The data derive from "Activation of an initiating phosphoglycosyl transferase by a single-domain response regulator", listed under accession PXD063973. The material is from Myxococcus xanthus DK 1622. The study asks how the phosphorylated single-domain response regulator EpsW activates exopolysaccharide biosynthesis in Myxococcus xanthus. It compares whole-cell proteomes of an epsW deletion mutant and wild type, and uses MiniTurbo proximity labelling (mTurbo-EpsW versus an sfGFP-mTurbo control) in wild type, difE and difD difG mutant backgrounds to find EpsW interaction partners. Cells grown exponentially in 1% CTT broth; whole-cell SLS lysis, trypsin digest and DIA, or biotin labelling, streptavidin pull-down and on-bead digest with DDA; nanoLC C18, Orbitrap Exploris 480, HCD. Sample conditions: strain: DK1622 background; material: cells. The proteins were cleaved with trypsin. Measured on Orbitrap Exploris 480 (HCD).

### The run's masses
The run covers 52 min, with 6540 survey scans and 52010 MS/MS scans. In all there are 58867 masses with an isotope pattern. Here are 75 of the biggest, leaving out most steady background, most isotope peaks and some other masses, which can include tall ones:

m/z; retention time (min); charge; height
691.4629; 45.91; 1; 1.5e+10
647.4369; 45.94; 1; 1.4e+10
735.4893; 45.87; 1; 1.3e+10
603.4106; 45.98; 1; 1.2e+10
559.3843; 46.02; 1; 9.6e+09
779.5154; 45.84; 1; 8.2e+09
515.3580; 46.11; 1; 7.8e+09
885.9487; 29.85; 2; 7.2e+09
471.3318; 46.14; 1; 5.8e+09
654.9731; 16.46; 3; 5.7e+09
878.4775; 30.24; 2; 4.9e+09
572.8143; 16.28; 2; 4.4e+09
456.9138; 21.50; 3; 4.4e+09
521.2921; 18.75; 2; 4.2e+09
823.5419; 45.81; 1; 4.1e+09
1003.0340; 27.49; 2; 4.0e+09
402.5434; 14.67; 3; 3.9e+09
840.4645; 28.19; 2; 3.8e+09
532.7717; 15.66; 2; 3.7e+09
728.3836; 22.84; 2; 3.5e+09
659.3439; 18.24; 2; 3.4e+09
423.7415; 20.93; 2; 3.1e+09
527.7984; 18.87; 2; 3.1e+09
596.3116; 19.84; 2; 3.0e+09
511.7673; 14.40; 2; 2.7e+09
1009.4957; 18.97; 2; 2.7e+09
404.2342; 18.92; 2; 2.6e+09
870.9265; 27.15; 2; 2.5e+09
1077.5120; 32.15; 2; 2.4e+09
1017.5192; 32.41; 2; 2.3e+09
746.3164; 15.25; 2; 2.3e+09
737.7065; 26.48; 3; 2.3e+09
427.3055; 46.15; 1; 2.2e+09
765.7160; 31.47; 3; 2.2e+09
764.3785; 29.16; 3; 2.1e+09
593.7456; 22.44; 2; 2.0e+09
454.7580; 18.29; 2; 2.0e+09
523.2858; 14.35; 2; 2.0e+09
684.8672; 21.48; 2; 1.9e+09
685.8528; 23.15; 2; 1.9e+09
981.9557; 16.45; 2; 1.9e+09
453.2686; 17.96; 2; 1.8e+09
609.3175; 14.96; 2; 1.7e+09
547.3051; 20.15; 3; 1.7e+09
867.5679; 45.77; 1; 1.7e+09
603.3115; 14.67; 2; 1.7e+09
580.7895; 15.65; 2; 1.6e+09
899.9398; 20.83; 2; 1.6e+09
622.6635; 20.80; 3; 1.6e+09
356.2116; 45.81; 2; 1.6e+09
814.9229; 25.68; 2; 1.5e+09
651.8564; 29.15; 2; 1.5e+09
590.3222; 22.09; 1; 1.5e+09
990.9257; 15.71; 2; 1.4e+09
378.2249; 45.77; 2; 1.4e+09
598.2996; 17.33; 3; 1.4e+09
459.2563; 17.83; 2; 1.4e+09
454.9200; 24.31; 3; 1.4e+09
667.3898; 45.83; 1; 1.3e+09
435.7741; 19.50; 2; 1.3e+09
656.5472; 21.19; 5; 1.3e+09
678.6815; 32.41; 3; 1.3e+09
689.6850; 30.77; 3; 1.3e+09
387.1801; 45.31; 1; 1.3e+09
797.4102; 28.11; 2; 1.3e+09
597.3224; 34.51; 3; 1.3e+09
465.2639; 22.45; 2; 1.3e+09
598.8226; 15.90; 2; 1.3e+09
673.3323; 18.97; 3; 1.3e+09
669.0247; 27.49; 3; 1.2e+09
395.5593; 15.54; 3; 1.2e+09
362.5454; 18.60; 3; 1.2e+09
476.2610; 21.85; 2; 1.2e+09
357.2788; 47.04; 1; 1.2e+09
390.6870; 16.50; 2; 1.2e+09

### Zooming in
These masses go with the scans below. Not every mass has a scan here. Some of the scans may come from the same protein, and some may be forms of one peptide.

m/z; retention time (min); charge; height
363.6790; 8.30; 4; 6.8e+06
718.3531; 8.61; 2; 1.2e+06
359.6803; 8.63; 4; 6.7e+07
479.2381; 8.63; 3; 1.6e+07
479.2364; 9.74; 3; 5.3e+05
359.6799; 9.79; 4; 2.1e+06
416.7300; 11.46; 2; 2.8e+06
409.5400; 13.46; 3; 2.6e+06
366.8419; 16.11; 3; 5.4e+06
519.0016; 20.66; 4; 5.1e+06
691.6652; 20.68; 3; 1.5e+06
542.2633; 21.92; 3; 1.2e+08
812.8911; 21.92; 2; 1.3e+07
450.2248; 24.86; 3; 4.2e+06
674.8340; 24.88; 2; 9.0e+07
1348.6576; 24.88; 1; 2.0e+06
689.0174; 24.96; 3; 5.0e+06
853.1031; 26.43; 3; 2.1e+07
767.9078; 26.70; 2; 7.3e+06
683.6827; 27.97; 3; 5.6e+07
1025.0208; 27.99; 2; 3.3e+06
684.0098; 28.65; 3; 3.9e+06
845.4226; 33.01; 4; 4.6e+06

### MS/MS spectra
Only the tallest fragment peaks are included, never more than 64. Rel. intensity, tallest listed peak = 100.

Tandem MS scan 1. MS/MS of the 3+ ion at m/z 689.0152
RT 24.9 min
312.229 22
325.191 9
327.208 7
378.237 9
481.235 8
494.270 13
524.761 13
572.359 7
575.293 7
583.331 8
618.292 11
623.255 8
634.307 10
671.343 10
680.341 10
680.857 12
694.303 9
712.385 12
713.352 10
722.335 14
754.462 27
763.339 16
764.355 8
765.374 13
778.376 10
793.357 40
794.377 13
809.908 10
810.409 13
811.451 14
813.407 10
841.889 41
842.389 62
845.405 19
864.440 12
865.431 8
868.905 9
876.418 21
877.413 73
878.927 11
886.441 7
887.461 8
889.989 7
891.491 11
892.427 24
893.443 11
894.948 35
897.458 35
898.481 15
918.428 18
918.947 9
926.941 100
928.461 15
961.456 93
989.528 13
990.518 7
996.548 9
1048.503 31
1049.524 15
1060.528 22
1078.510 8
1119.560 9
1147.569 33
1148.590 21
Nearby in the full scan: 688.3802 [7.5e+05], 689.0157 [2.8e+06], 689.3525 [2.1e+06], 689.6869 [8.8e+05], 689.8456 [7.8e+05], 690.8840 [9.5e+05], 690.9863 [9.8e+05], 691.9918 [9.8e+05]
Top hit: VIVAGAENNHVPALM[+15.9949]GWDR
Confidence: probable
Protein: LarA-like N-terminal domain-containing protein (MXAN_1529, Q1DC42)
Annotation:
ion	m/z
b3	312.229
y8^2+	481.235
y6	793.357
y15^2+	841.889
y15^2+ isotope	842.389
y16-64^2+	845.405
y16-17^2+	868.905
y16^2+	877.413
y17-64^2+	894.948
y8-64	897.458
y17-17^2+	918.428
y17^2+	926.941
y8	961.456
y9	1060.528

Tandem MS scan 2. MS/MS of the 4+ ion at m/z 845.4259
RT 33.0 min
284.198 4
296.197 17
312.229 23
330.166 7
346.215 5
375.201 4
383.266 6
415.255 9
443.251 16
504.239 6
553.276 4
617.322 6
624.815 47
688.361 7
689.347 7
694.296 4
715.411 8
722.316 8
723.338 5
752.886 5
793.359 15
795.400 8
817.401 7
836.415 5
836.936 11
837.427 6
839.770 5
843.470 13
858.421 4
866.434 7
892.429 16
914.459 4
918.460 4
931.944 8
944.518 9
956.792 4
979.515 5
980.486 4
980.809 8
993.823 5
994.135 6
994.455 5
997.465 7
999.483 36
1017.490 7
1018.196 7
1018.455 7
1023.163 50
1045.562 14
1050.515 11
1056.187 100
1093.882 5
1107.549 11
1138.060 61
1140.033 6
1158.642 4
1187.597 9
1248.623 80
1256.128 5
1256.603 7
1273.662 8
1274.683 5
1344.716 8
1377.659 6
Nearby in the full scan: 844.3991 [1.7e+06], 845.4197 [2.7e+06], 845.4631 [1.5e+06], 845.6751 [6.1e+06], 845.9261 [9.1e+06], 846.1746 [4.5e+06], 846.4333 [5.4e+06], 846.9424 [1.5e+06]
Top hit: VIVAGAENNHVPALMGWDRTDTLTEAIEEAR
Confidence: secure
Protein: LarA-like N-terminal domain-containing protein (MXAN_1529, Q1DC42)
Annotation:
ion	m/z
int IVA	284.198
b3	312.229
int DTL	330.166
y3	375.201
b4	383.266
y4	504.239
y5	617.322
y6	688.361
y13^2+	752.886
y7	817.401
y8	918.460
y16^2+	931.944
y25^3+	956.792
y26^3+	980.486
y17^2+	997.465
y27^3+	999.483
y28^3+	1023.163
y29^3+	1056.187
y30^3+	1093.882
y20^2+	1138.060
y21^2+	1187.597
y22^2+	1256.128
Probably co-isolated: LSLEPGDLAELTYGGR, 2+, precursor 845.94. Ions: b4 443.251, y5 553.276, y7 795.400, y8 866.434, y12 1248.623

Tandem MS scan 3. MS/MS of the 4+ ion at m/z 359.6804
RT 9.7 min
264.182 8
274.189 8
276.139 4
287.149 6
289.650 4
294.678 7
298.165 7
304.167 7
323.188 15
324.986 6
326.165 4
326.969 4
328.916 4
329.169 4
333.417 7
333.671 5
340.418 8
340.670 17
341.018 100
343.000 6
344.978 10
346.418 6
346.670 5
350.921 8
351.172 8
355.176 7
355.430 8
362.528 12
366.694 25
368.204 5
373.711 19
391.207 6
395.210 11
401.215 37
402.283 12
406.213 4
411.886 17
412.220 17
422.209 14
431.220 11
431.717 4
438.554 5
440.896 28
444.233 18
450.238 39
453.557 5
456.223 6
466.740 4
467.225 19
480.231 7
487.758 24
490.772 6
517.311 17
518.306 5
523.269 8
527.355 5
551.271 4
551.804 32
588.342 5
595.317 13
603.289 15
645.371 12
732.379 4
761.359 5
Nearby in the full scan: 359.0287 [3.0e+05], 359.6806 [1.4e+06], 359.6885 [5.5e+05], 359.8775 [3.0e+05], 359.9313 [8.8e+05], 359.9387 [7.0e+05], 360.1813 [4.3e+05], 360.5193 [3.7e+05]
Top hit: DSMKLEHKYER
Confidence: secure
Protein: LarA-like N-terminal domain-containing protein (MXAN_1529, Q1DC42)
Annotation:
ion	m/z
y4-17^2+	289.650
y4^2+	298.165
prec-18^4+	355.176
prec-17^4+	355.430
y5^2+	366.694
y8^3+	368.204
y9^3+	411.886
y9^3+ isotope	412.220
y6-18^2+	422.209
y6^2+	431.220
y10^3+	440.896
y3	467.225
y7^2+	487.758
y8^2+	551.804
y4	595.317
y5	732.379
Probably co-isolated: SFRPSDTGADKVR, 4+, precursor 359.69. Ions: y2 274.189, b3 391.207, y3 402.283, y4 517.311, y6 645.371

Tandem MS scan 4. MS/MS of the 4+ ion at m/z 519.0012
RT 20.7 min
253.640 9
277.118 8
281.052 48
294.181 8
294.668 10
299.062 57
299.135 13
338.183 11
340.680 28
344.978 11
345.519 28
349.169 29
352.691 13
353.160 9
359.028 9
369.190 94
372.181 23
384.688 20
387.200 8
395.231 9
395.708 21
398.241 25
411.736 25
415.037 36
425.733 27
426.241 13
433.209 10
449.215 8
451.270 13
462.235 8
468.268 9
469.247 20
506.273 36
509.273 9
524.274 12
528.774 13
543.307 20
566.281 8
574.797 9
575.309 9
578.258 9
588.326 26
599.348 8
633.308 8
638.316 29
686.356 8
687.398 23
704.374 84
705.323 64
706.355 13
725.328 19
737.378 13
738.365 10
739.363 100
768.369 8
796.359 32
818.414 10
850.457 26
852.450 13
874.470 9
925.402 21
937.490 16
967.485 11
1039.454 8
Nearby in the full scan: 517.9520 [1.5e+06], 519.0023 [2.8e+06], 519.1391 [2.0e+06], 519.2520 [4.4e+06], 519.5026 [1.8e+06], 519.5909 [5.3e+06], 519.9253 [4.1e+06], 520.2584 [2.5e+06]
Top hit: YEREFAENPSYVHLYR
Confidence: secure
Protein: LarA-like N-terminal domain-containing protein (MXAN_1529, Q1DC42)
Annotation:
ion	m/z
y4^2+	294.668
int NPS	299.135
y2	338.183
y8^3+	345.519
y6^2+	425.733
b3	449.215
y3	451.270
y7^2+	469.247
y9-17^2+	566.281
y9^2+	574.797
b4	578.258
y4	588.326
y5	687.398
b5	725.328
y12-18^2+	739.363
a6	768.369
b6	796.359
y6	850.457
b7	925.402
y7	937.490
b8	1039.454
Probably co-isolated: GKEFQDITNETFK, 3+, precursor 519.59. Ions: y2 294.181, y3 395.231, b4 462.235, y4 524.274, y5 638.316, b6 705.323, y7 852.450

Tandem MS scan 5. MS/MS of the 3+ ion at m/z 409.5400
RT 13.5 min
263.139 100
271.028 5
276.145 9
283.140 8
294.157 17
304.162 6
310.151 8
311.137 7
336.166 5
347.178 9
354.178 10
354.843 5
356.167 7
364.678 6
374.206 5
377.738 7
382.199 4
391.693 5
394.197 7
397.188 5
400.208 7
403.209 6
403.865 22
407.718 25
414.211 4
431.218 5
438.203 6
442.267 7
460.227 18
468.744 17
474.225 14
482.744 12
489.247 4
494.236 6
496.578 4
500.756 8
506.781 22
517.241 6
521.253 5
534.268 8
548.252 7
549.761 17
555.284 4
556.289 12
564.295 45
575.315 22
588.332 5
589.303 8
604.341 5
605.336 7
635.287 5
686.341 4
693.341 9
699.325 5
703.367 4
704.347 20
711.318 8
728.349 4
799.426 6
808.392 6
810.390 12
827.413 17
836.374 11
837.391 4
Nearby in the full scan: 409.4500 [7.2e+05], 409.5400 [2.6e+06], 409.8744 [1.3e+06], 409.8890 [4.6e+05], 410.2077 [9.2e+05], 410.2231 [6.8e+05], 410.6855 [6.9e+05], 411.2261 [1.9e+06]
Top hit: KGNAYHGVHPF
Confidence: secure
Protein: LarA-like N-terminal domain-containing protein (MXAN_1529, Q1DC42)
Annotation:
ion	m/z
y2	263.139
b3-17	283.140
int HGV	294.157
b6^2+	336.166
y6^2+	347.178
b4-17	354.178
b7-17^2+	356.167
b7^2+	364.678
prec-17^3+	403.865
b8^2+	414.211
int HGVH	431.218
b9-17^2+	474.225
b9^2+	482.744
b5-17	517.241
y9^2+	521.253
b5	534.268
y10^2+	549.761
y5	556.289
b7-17	711.318
b7	728.349
a8	799.426
b8-17	810.390
b8	827.413

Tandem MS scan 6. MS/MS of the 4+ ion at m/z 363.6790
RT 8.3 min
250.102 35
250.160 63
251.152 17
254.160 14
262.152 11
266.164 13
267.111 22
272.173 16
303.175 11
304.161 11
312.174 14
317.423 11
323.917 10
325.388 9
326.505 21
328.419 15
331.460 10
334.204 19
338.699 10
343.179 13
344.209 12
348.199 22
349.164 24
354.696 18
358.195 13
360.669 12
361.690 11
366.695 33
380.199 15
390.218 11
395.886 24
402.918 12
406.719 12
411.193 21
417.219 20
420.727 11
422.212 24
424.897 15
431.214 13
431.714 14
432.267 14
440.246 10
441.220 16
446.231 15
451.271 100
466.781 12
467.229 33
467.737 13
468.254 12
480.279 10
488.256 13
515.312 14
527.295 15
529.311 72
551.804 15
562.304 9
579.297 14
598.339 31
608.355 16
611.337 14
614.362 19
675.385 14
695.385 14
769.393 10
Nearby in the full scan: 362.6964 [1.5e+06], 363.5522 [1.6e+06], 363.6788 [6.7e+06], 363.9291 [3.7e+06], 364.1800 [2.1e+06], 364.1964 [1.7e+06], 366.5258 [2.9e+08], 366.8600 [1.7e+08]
Relative to scan 3, this peptide measures about 15.99 Da heavier. Recurring here: that scan's y3, y5^2+, y6^2+ and y8^2+. Moved by the same mass, divided by the ion's charge: scan 3's y9^3+ to 417.219, y10^3+ to 446.231.
Top hit: DSM[+15.9949]KLEHKYER
Confidence: probable
Protein: LarA-like N-terminal domain-containing protein (MXAN_1529, Q1DC42)
Annotation:
ion	m/z
y2	304.161
b6^2+	360.669
y5^2+	366.695
y9^3+	417.219
y6-18^2+	422.212
y6^2+	431.214
y6^2+ isotope	431.714
y10^3+	446.231
y3	467.229
y8^2+	551.804

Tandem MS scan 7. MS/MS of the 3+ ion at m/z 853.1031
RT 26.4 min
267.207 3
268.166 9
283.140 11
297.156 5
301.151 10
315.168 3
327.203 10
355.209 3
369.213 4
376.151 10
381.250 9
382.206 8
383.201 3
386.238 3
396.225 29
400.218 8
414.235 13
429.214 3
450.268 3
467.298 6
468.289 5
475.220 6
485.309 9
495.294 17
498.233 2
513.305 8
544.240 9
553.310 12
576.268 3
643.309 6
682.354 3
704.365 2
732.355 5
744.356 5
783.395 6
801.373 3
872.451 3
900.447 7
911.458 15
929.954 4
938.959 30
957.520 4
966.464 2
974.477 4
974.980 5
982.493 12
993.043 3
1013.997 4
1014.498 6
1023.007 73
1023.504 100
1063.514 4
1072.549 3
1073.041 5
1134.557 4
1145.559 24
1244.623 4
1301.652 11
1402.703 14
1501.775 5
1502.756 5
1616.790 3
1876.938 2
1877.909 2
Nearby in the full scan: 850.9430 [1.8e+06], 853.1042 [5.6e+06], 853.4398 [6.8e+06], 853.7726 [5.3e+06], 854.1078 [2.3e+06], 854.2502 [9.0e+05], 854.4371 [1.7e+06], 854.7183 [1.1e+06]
Top hit: VLNSVPAPYDVTGVYAGATEPTHAK
Confidence: secure
Protein: LarA-like N-terminal domain-containing protein (MXAN_1529, Q1DC42)
Annotation:
ion	m/z
int VPA	268.166
int NSV-18	283.140
int LNS-18	297.156
int NSV	301.151
int LNS	315.168
b3	327.203
y3	355.209
int PYD	376.151
y7-18^2+	383.201
a4	386.238
b4-18	396.225
b4	414.235
int PAPY	429.214
int PYDV	475.220
a5	485.309
b5-18	495.294
b5	513.305
int PAPYD	544.240
y5	553.310
int PYDVT	576.268
int PAPYDV	643.309
y6	682.354
y7	783.395
y9	911.458
y18-18^2+	929.954
y18^2+	938.959
y19^2+	974.477
y19^2+ isotope	974.980
y10	982.493
y20-18^2+	1013.997
y20-17^2+	1014.498
y20^2+	1023.007
y20^2+ isotope	1023.504
y21^2+	1072.549
y21^2+ isotope	1073.041
y11	1145.559
y12	1244.623
y13	1301.652
y14	1402.703
y15	1501.775
y16	1616.790

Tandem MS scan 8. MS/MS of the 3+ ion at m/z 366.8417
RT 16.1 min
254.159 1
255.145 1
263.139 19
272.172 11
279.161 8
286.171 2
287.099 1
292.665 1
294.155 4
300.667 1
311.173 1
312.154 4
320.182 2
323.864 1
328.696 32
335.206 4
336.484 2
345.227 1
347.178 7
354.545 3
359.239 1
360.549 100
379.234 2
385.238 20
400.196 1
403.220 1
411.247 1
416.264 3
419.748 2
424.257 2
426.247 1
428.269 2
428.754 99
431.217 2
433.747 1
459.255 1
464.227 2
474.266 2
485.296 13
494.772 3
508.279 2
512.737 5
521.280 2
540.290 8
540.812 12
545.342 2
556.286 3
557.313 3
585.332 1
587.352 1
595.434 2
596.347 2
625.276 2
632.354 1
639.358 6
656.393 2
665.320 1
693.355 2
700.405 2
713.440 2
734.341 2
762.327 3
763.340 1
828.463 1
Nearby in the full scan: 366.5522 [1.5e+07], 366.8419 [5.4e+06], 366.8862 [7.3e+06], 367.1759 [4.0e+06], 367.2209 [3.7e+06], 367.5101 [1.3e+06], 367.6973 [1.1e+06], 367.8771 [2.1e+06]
Relative to scan 5, this peptide measures about 128.09 Da lighter. The peaks in common include scan 5's y2, y5 and y6^2+.
Top hit: GNAYHGVHPF
Confidence: favoured
Protein: LarA-like N-terminal domain-containing protein (MXAN_1529, Q1DC42), if the peptide is right
Annotation:
ion	m/z
y2	263.139
y6^2+	347.178
y3	400.196
y8^2+	464.227
y9-17^2+	512.737
y5	556.286
y6	693.355

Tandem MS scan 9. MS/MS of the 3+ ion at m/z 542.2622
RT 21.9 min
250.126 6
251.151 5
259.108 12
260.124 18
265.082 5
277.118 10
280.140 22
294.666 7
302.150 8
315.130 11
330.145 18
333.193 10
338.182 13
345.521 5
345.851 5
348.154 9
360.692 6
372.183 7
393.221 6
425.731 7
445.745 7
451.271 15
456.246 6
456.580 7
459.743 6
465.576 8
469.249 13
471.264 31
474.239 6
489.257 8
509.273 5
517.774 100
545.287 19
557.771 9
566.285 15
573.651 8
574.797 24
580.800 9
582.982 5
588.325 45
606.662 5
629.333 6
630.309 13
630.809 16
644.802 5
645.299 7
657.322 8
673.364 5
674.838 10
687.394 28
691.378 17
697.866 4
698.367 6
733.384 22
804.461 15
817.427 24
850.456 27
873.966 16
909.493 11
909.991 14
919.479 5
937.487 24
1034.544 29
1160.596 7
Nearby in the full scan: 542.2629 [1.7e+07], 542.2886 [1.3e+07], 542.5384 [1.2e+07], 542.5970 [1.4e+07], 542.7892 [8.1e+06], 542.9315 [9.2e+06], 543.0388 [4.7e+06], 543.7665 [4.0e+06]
Compared with scan 4, this peptide measures about 448.21 Da lighter. Recurring here: scan 4's y4, y4^2+, y5, y6, y6^2+, y7, y7^2+ and y9^2+. Moved by the same mass: scan 4's b5 to 277.118 (b2 here), b6 to 348.154 (b3 here).
Top hit: EFAENPSYVHLYR
Confidence: secure
Protein: LarA-like N-terminal domain-containing protein (MXAN_1529, Q1DC42)
Annotation:
ion	m/z
int HL	251.151
b2-18	259.108
b2	277.118
y4^2+	294.666
int AEN	315.130
b3-18	330.145
y2	338.182
b3	348.154
y6^2+	425.731
y3	451.271
y7^2+	469.249
y8^2+	517.774
y9-17^2+	566.285
y9^2+	574.797
y4	588.325
y10-18^2+	630.309
y10-17^2+	630.809
y11^2+	674.838
y5	687.394
y6	850.456
y7-18	919.479
y7	937.487
y8	1034.544

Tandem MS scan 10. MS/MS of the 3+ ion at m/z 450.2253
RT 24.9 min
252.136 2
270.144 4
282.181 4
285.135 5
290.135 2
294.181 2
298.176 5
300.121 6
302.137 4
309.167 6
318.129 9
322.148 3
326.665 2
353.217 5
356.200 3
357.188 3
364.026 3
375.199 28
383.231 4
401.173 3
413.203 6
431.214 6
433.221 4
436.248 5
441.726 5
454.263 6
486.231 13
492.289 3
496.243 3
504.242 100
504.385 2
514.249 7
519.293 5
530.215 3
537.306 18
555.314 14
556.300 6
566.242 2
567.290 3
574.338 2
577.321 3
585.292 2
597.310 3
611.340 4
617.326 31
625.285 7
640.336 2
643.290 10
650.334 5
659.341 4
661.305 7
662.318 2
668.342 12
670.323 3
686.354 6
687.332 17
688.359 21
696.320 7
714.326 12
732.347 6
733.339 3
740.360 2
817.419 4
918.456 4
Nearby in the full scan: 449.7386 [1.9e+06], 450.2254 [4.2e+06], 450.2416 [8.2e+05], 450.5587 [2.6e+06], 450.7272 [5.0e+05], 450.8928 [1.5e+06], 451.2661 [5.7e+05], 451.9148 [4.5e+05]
Relative to scan 2, this peptide measures about 2030.02 Da lighter. The peaks in common include that scan's y3, y4, y5, y6 and y8.
Top hit: TDTLTEAIEEAR
Confidence: secure
Protein: LarA-like N-terminal domain-containing protein (MXAN_1529, Q1DC42)
Annotation:
ion	m/z
a3	290.135
b3-18	300.121
int TEA	302.137
y5^2+	309.167
b3	318.129
y3-18	357.188
y3	375.199
b4-18	413.203
b4	431.214
y4-18	486.231
y4	504.242
b5-18	514.249
y5	617.326
b6-18	643.290
b6	661.305
y6	688.359
b7-18	714.326
b7	732.347
y8	918.456

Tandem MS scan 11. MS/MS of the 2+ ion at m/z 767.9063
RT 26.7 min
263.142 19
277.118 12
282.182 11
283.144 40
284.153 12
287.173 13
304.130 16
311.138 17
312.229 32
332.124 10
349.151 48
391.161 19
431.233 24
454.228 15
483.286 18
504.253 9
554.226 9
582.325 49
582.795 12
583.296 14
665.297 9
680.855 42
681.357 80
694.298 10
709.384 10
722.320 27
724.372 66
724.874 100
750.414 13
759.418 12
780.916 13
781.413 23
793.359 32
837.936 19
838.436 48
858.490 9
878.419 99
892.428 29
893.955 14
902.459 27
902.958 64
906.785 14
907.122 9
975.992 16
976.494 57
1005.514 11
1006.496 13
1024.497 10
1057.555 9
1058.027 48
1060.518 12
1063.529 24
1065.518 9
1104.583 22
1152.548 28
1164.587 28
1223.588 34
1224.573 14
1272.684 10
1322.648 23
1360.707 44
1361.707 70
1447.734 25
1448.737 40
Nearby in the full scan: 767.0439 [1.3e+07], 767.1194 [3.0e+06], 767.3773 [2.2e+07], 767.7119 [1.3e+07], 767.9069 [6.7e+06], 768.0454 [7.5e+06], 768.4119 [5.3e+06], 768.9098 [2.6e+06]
Top hit: VIVAGAENNHVPALM
Confidence: secure
Protein: LarA-like N-terminal domain-containing protein (MXAN_1529, Q1DC42)
Annotation:
ion	m/z
y2	263.142
int PAL	282.182
b3	312.229
y4	431.233
y8-17	878.419
b10	1005.514
y9	1024.497
b11	1104.583
y11	1152.548
y12	1223.588
b13	1272.684
y13	1322.648

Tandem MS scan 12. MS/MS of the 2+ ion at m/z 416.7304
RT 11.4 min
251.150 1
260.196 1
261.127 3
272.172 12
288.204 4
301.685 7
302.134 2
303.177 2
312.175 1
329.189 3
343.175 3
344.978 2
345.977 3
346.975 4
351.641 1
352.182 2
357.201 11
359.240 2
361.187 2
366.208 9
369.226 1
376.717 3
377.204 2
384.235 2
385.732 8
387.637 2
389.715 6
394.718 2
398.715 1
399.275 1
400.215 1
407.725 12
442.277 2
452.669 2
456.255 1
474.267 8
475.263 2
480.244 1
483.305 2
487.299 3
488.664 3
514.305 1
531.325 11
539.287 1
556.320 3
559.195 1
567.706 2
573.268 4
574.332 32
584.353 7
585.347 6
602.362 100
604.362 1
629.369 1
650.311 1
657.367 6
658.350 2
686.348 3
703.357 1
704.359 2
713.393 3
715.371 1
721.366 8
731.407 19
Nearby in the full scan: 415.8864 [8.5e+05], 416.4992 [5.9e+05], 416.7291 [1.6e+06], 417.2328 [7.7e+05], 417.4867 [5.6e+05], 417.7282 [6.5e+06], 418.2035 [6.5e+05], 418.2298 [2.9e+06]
Top hit: TEADRLK
Confidence: secure
Protein: LarA-like N-terminal domain-containing protein (MXAN_1529, Q1DC42)
Annotation:
ion	m/z
y2	260.196
y5^2+	301.685
b3	302.134
int ADR	343.175
y6-18^2+	357.201
y6^2+	366.208
y3-17	399.275
prec-18^2+	407.725
int ADRL	456.255
y4	531.325
b5	573.268
y5-18	584.353
y5	602.362
a6	658.350
b6	686.348
y6-18	713.393
y6	731.407

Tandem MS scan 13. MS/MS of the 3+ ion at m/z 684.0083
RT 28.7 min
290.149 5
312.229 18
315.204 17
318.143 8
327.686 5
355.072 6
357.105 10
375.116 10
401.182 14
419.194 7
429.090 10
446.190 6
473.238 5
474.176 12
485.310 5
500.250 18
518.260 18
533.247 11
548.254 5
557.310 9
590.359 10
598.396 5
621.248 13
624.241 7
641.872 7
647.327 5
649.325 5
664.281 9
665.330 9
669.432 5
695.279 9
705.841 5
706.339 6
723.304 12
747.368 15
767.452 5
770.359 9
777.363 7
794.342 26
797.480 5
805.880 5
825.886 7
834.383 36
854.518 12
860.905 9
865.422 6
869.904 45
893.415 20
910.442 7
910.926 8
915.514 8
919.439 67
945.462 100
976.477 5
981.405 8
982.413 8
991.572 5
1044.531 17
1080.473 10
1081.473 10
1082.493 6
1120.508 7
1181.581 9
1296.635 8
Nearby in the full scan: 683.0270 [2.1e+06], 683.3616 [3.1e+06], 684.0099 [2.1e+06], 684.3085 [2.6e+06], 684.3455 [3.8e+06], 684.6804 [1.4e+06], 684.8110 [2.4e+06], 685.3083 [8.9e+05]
Compared with scan 1, the neutral mass is about 15.02 Da lighter. Recurring here: scan 1's b3. Shifted by that mass, divided by the ion's charge: that scan's y15^2+ to 834.383, y16^2+ to 869.904, y17^2+ to 919.439.
Top hit: VIVAGAENN[+0.9840]HVPALMGWDR
Confidence: uncertain
Other possibilities: VIVAGAEN[+0.9840]NHVPALMGWDR, uncertain
Protein: LarA-like N-terminal domain-containing protein (MXAN_1529, Q1DC42)
Annotation for the first candidate:
ion	m/z
y2	290.149
b3	312.229
y8^2+	473.238
y4	533.247
y5	664.281
y12^2+	705.841
y12^2+ isotope	706.339
y13^2+	770.359
y6	777.363
y14^2+	805.880
y15-17^2+	825.886
y15^2+	834.383
y16-18^2+	860.905
y16^2+	869.904
y17-18^2+	910.442
y17-17^2+	910.926
y17^2+	919.439
y8	945.462
y9	1044.531
y10	1181.581
y11	1296.635

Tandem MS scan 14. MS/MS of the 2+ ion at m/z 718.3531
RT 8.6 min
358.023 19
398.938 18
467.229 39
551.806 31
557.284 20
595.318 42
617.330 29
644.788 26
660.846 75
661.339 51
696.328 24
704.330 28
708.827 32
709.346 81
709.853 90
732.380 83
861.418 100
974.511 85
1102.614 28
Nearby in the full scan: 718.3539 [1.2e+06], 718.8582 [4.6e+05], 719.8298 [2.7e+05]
Same neutral mass as scan 3, in a different charge state. The peaks in common include that scan's y3, y4, y5 and y8^2+.
Top hit: DSMKLEHKYER
Confidence: secure
Protein: LarA-like N-terminal domain-containing protein (MXAN_1529, Q1DC42)
Annotation:
ion	m/z
y3	467.229
y8^2+	551.806
b5-18	557.284
y4	595.318
y9^2+	617.330
y10^2+	660.846
b6	704.330
prec-18^2+	709.346
prec-17^2+	709.853
y5	732.380
y6	861.418
y7	974.511
y8	1102.614

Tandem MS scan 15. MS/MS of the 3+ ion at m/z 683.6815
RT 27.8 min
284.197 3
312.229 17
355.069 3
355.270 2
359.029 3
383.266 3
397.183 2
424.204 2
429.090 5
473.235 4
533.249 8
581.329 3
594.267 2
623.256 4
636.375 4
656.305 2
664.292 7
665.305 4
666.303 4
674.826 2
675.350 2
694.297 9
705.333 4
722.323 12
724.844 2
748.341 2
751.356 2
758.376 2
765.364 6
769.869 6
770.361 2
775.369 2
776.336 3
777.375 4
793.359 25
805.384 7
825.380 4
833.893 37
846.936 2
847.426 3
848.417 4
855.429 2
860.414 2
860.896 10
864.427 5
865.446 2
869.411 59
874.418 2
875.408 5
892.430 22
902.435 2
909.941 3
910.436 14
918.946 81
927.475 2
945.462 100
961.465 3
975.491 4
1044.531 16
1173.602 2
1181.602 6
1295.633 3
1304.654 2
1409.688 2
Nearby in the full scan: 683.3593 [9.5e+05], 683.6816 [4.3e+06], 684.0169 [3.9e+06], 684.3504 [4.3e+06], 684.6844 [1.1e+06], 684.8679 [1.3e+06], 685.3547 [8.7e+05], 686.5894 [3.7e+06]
Relative to scan 1, the neutral mass is about 16.00 Da lighter. The peaks in common include that scan's b3. Moved by the same mass, divided by the ion's charge: scan 1's y8 to 945.462, y8^2+ to 473.235, y9 to 1044.531, y15^2+ to 833.893, y16^2+ to 869.411.
Top hit: VIVAGAENNHVPALMGWDR
Confidence: secure
Protein: LarA-like N-terminal domain-containing protein (MXAN_1529, Q1DC42)
Annotation:
ion	m/z
int IVA	284.197
b3	312.229
a4	355.270
b4	383.266
y8^2+	473.235
y4	533.249
y5	664.292
y12^2+	705.333
y13^2+	769.869
y6	777.375
y14^2+	805.384
y15-17^2+	825.380
y15^2+	833.893
y7	848.417
y16-18^2+	860.414
y16-17^2+	860.896
y16^2+	869.411
y17-18^2+	909.941
y17-17^2+	910.436
y17^2+	918.946
y8	945.462
y18^2+	975.491
y9	1044.531
y10	1181.602
y11	1295.633
y12	1409.688

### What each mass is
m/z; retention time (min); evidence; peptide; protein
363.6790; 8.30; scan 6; DSM[+15.9949]KLEHKYER; LarA-like N-terminal domain-containing protein (Q1DC42)
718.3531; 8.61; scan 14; DSMKLEHKYER; LarA-like N-terminal domain-containing protein (Q1DC42)
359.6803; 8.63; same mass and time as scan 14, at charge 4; DSMKLEHKYER; LarA-like N-terminal domain-containing protein (Q1DC42)
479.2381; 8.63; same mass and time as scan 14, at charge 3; DSMKLEHKYER; LarA-like N-terminal domain-containing protein (Q1DC42)
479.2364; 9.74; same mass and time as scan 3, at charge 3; DSMKLEHKYER; LarA-like N-terminal domain-containing protein (Q1DC42)
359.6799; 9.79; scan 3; DSMKLEHKYER; LarA-like N-terminal domain-containing protein (Q1DC42)
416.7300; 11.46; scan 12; TEADRLK; LarA-like N-terminal domain-containing protein (Q1DC42)
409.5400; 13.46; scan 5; KGNAYHGVHPF; LarA-like N-terminal domain-containing protein (Q1DC42)
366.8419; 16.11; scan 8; GNAYHGVHPF (uncertain); LarA-like N-terminal domain-containing protein (Q1DC42), if the peptide is right
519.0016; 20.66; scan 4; YEREFAENPSYVHLYR; LarA-like N-terminal domain-containing protein (Q1DC42)
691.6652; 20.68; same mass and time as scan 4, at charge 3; YEREFAENPSYVHLYR; LarA-like N-terminal domain-containing protein (Q1DC42)
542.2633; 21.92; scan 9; EFAENPSYVHLYR; LarA-like N-terminal domain-containing protein (Q1DC42)
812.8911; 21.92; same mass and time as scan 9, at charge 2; EFAENPSYVHLYR; LarA-like N-terminal domain-containing protein (Q1DC42)
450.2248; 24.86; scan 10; TDTLTEAIEEAR; LarA-like N-terminal domain-containing protein (Q1DC42)
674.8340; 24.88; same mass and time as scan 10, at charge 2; TDTLTEAIEEAR; LarA-like N-terminal domain-containing protein (Q1DC42)
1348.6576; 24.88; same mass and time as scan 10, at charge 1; TDTLTEAIEEAR; LarA-like N-terminal domain-containing protein (Q1DC42)
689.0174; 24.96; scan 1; VIVAGAENNHVPALM[+15.9949]GWDR; LarA-like N-terminal domain-containing protein (Q1DC42)
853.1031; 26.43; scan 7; VLNSVPAPYDVTGVYAGATEPTHAK; LarA-like N-terminal domain-containing protein (Q1DC42)
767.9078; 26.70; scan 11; VIVAGAENNHVPALM; LarA-like N-terminal domain-containing protein (Q1DC42)
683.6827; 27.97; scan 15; VIVAGAENNHVPALMGWDR; LarA-like N-terminal domain-containing protein (Q1DC42)
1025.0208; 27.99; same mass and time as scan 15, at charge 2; VIVAGAENNHVPALMGWDR; LarA-like N-terminal domain-containing protein (Q1DC42)
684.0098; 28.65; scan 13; VIVAGAENN[+0.9840]HVPALMGWDR (site uncertain); LarA-like N-terminal domain-containing protein (Q1DC42)
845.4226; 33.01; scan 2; VIVAGAENNHVPALMGWDRTDTLTEAIEEAR; LarA-like N-terminal domain-containing protein (Q1DC42)

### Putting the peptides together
- Scans 1, 2, 3, 4, 5, 6, 7, 9, 10, 11, 12, 13, 14 and 15: 10 peptides of LarA-like N-terminal domain-containing protein (MXAN_1529, Q1DC42). These scans cover residues 288-294, 313-337, 433-467 and 483-513 of its 536 residues. Scan 8 may belong here too.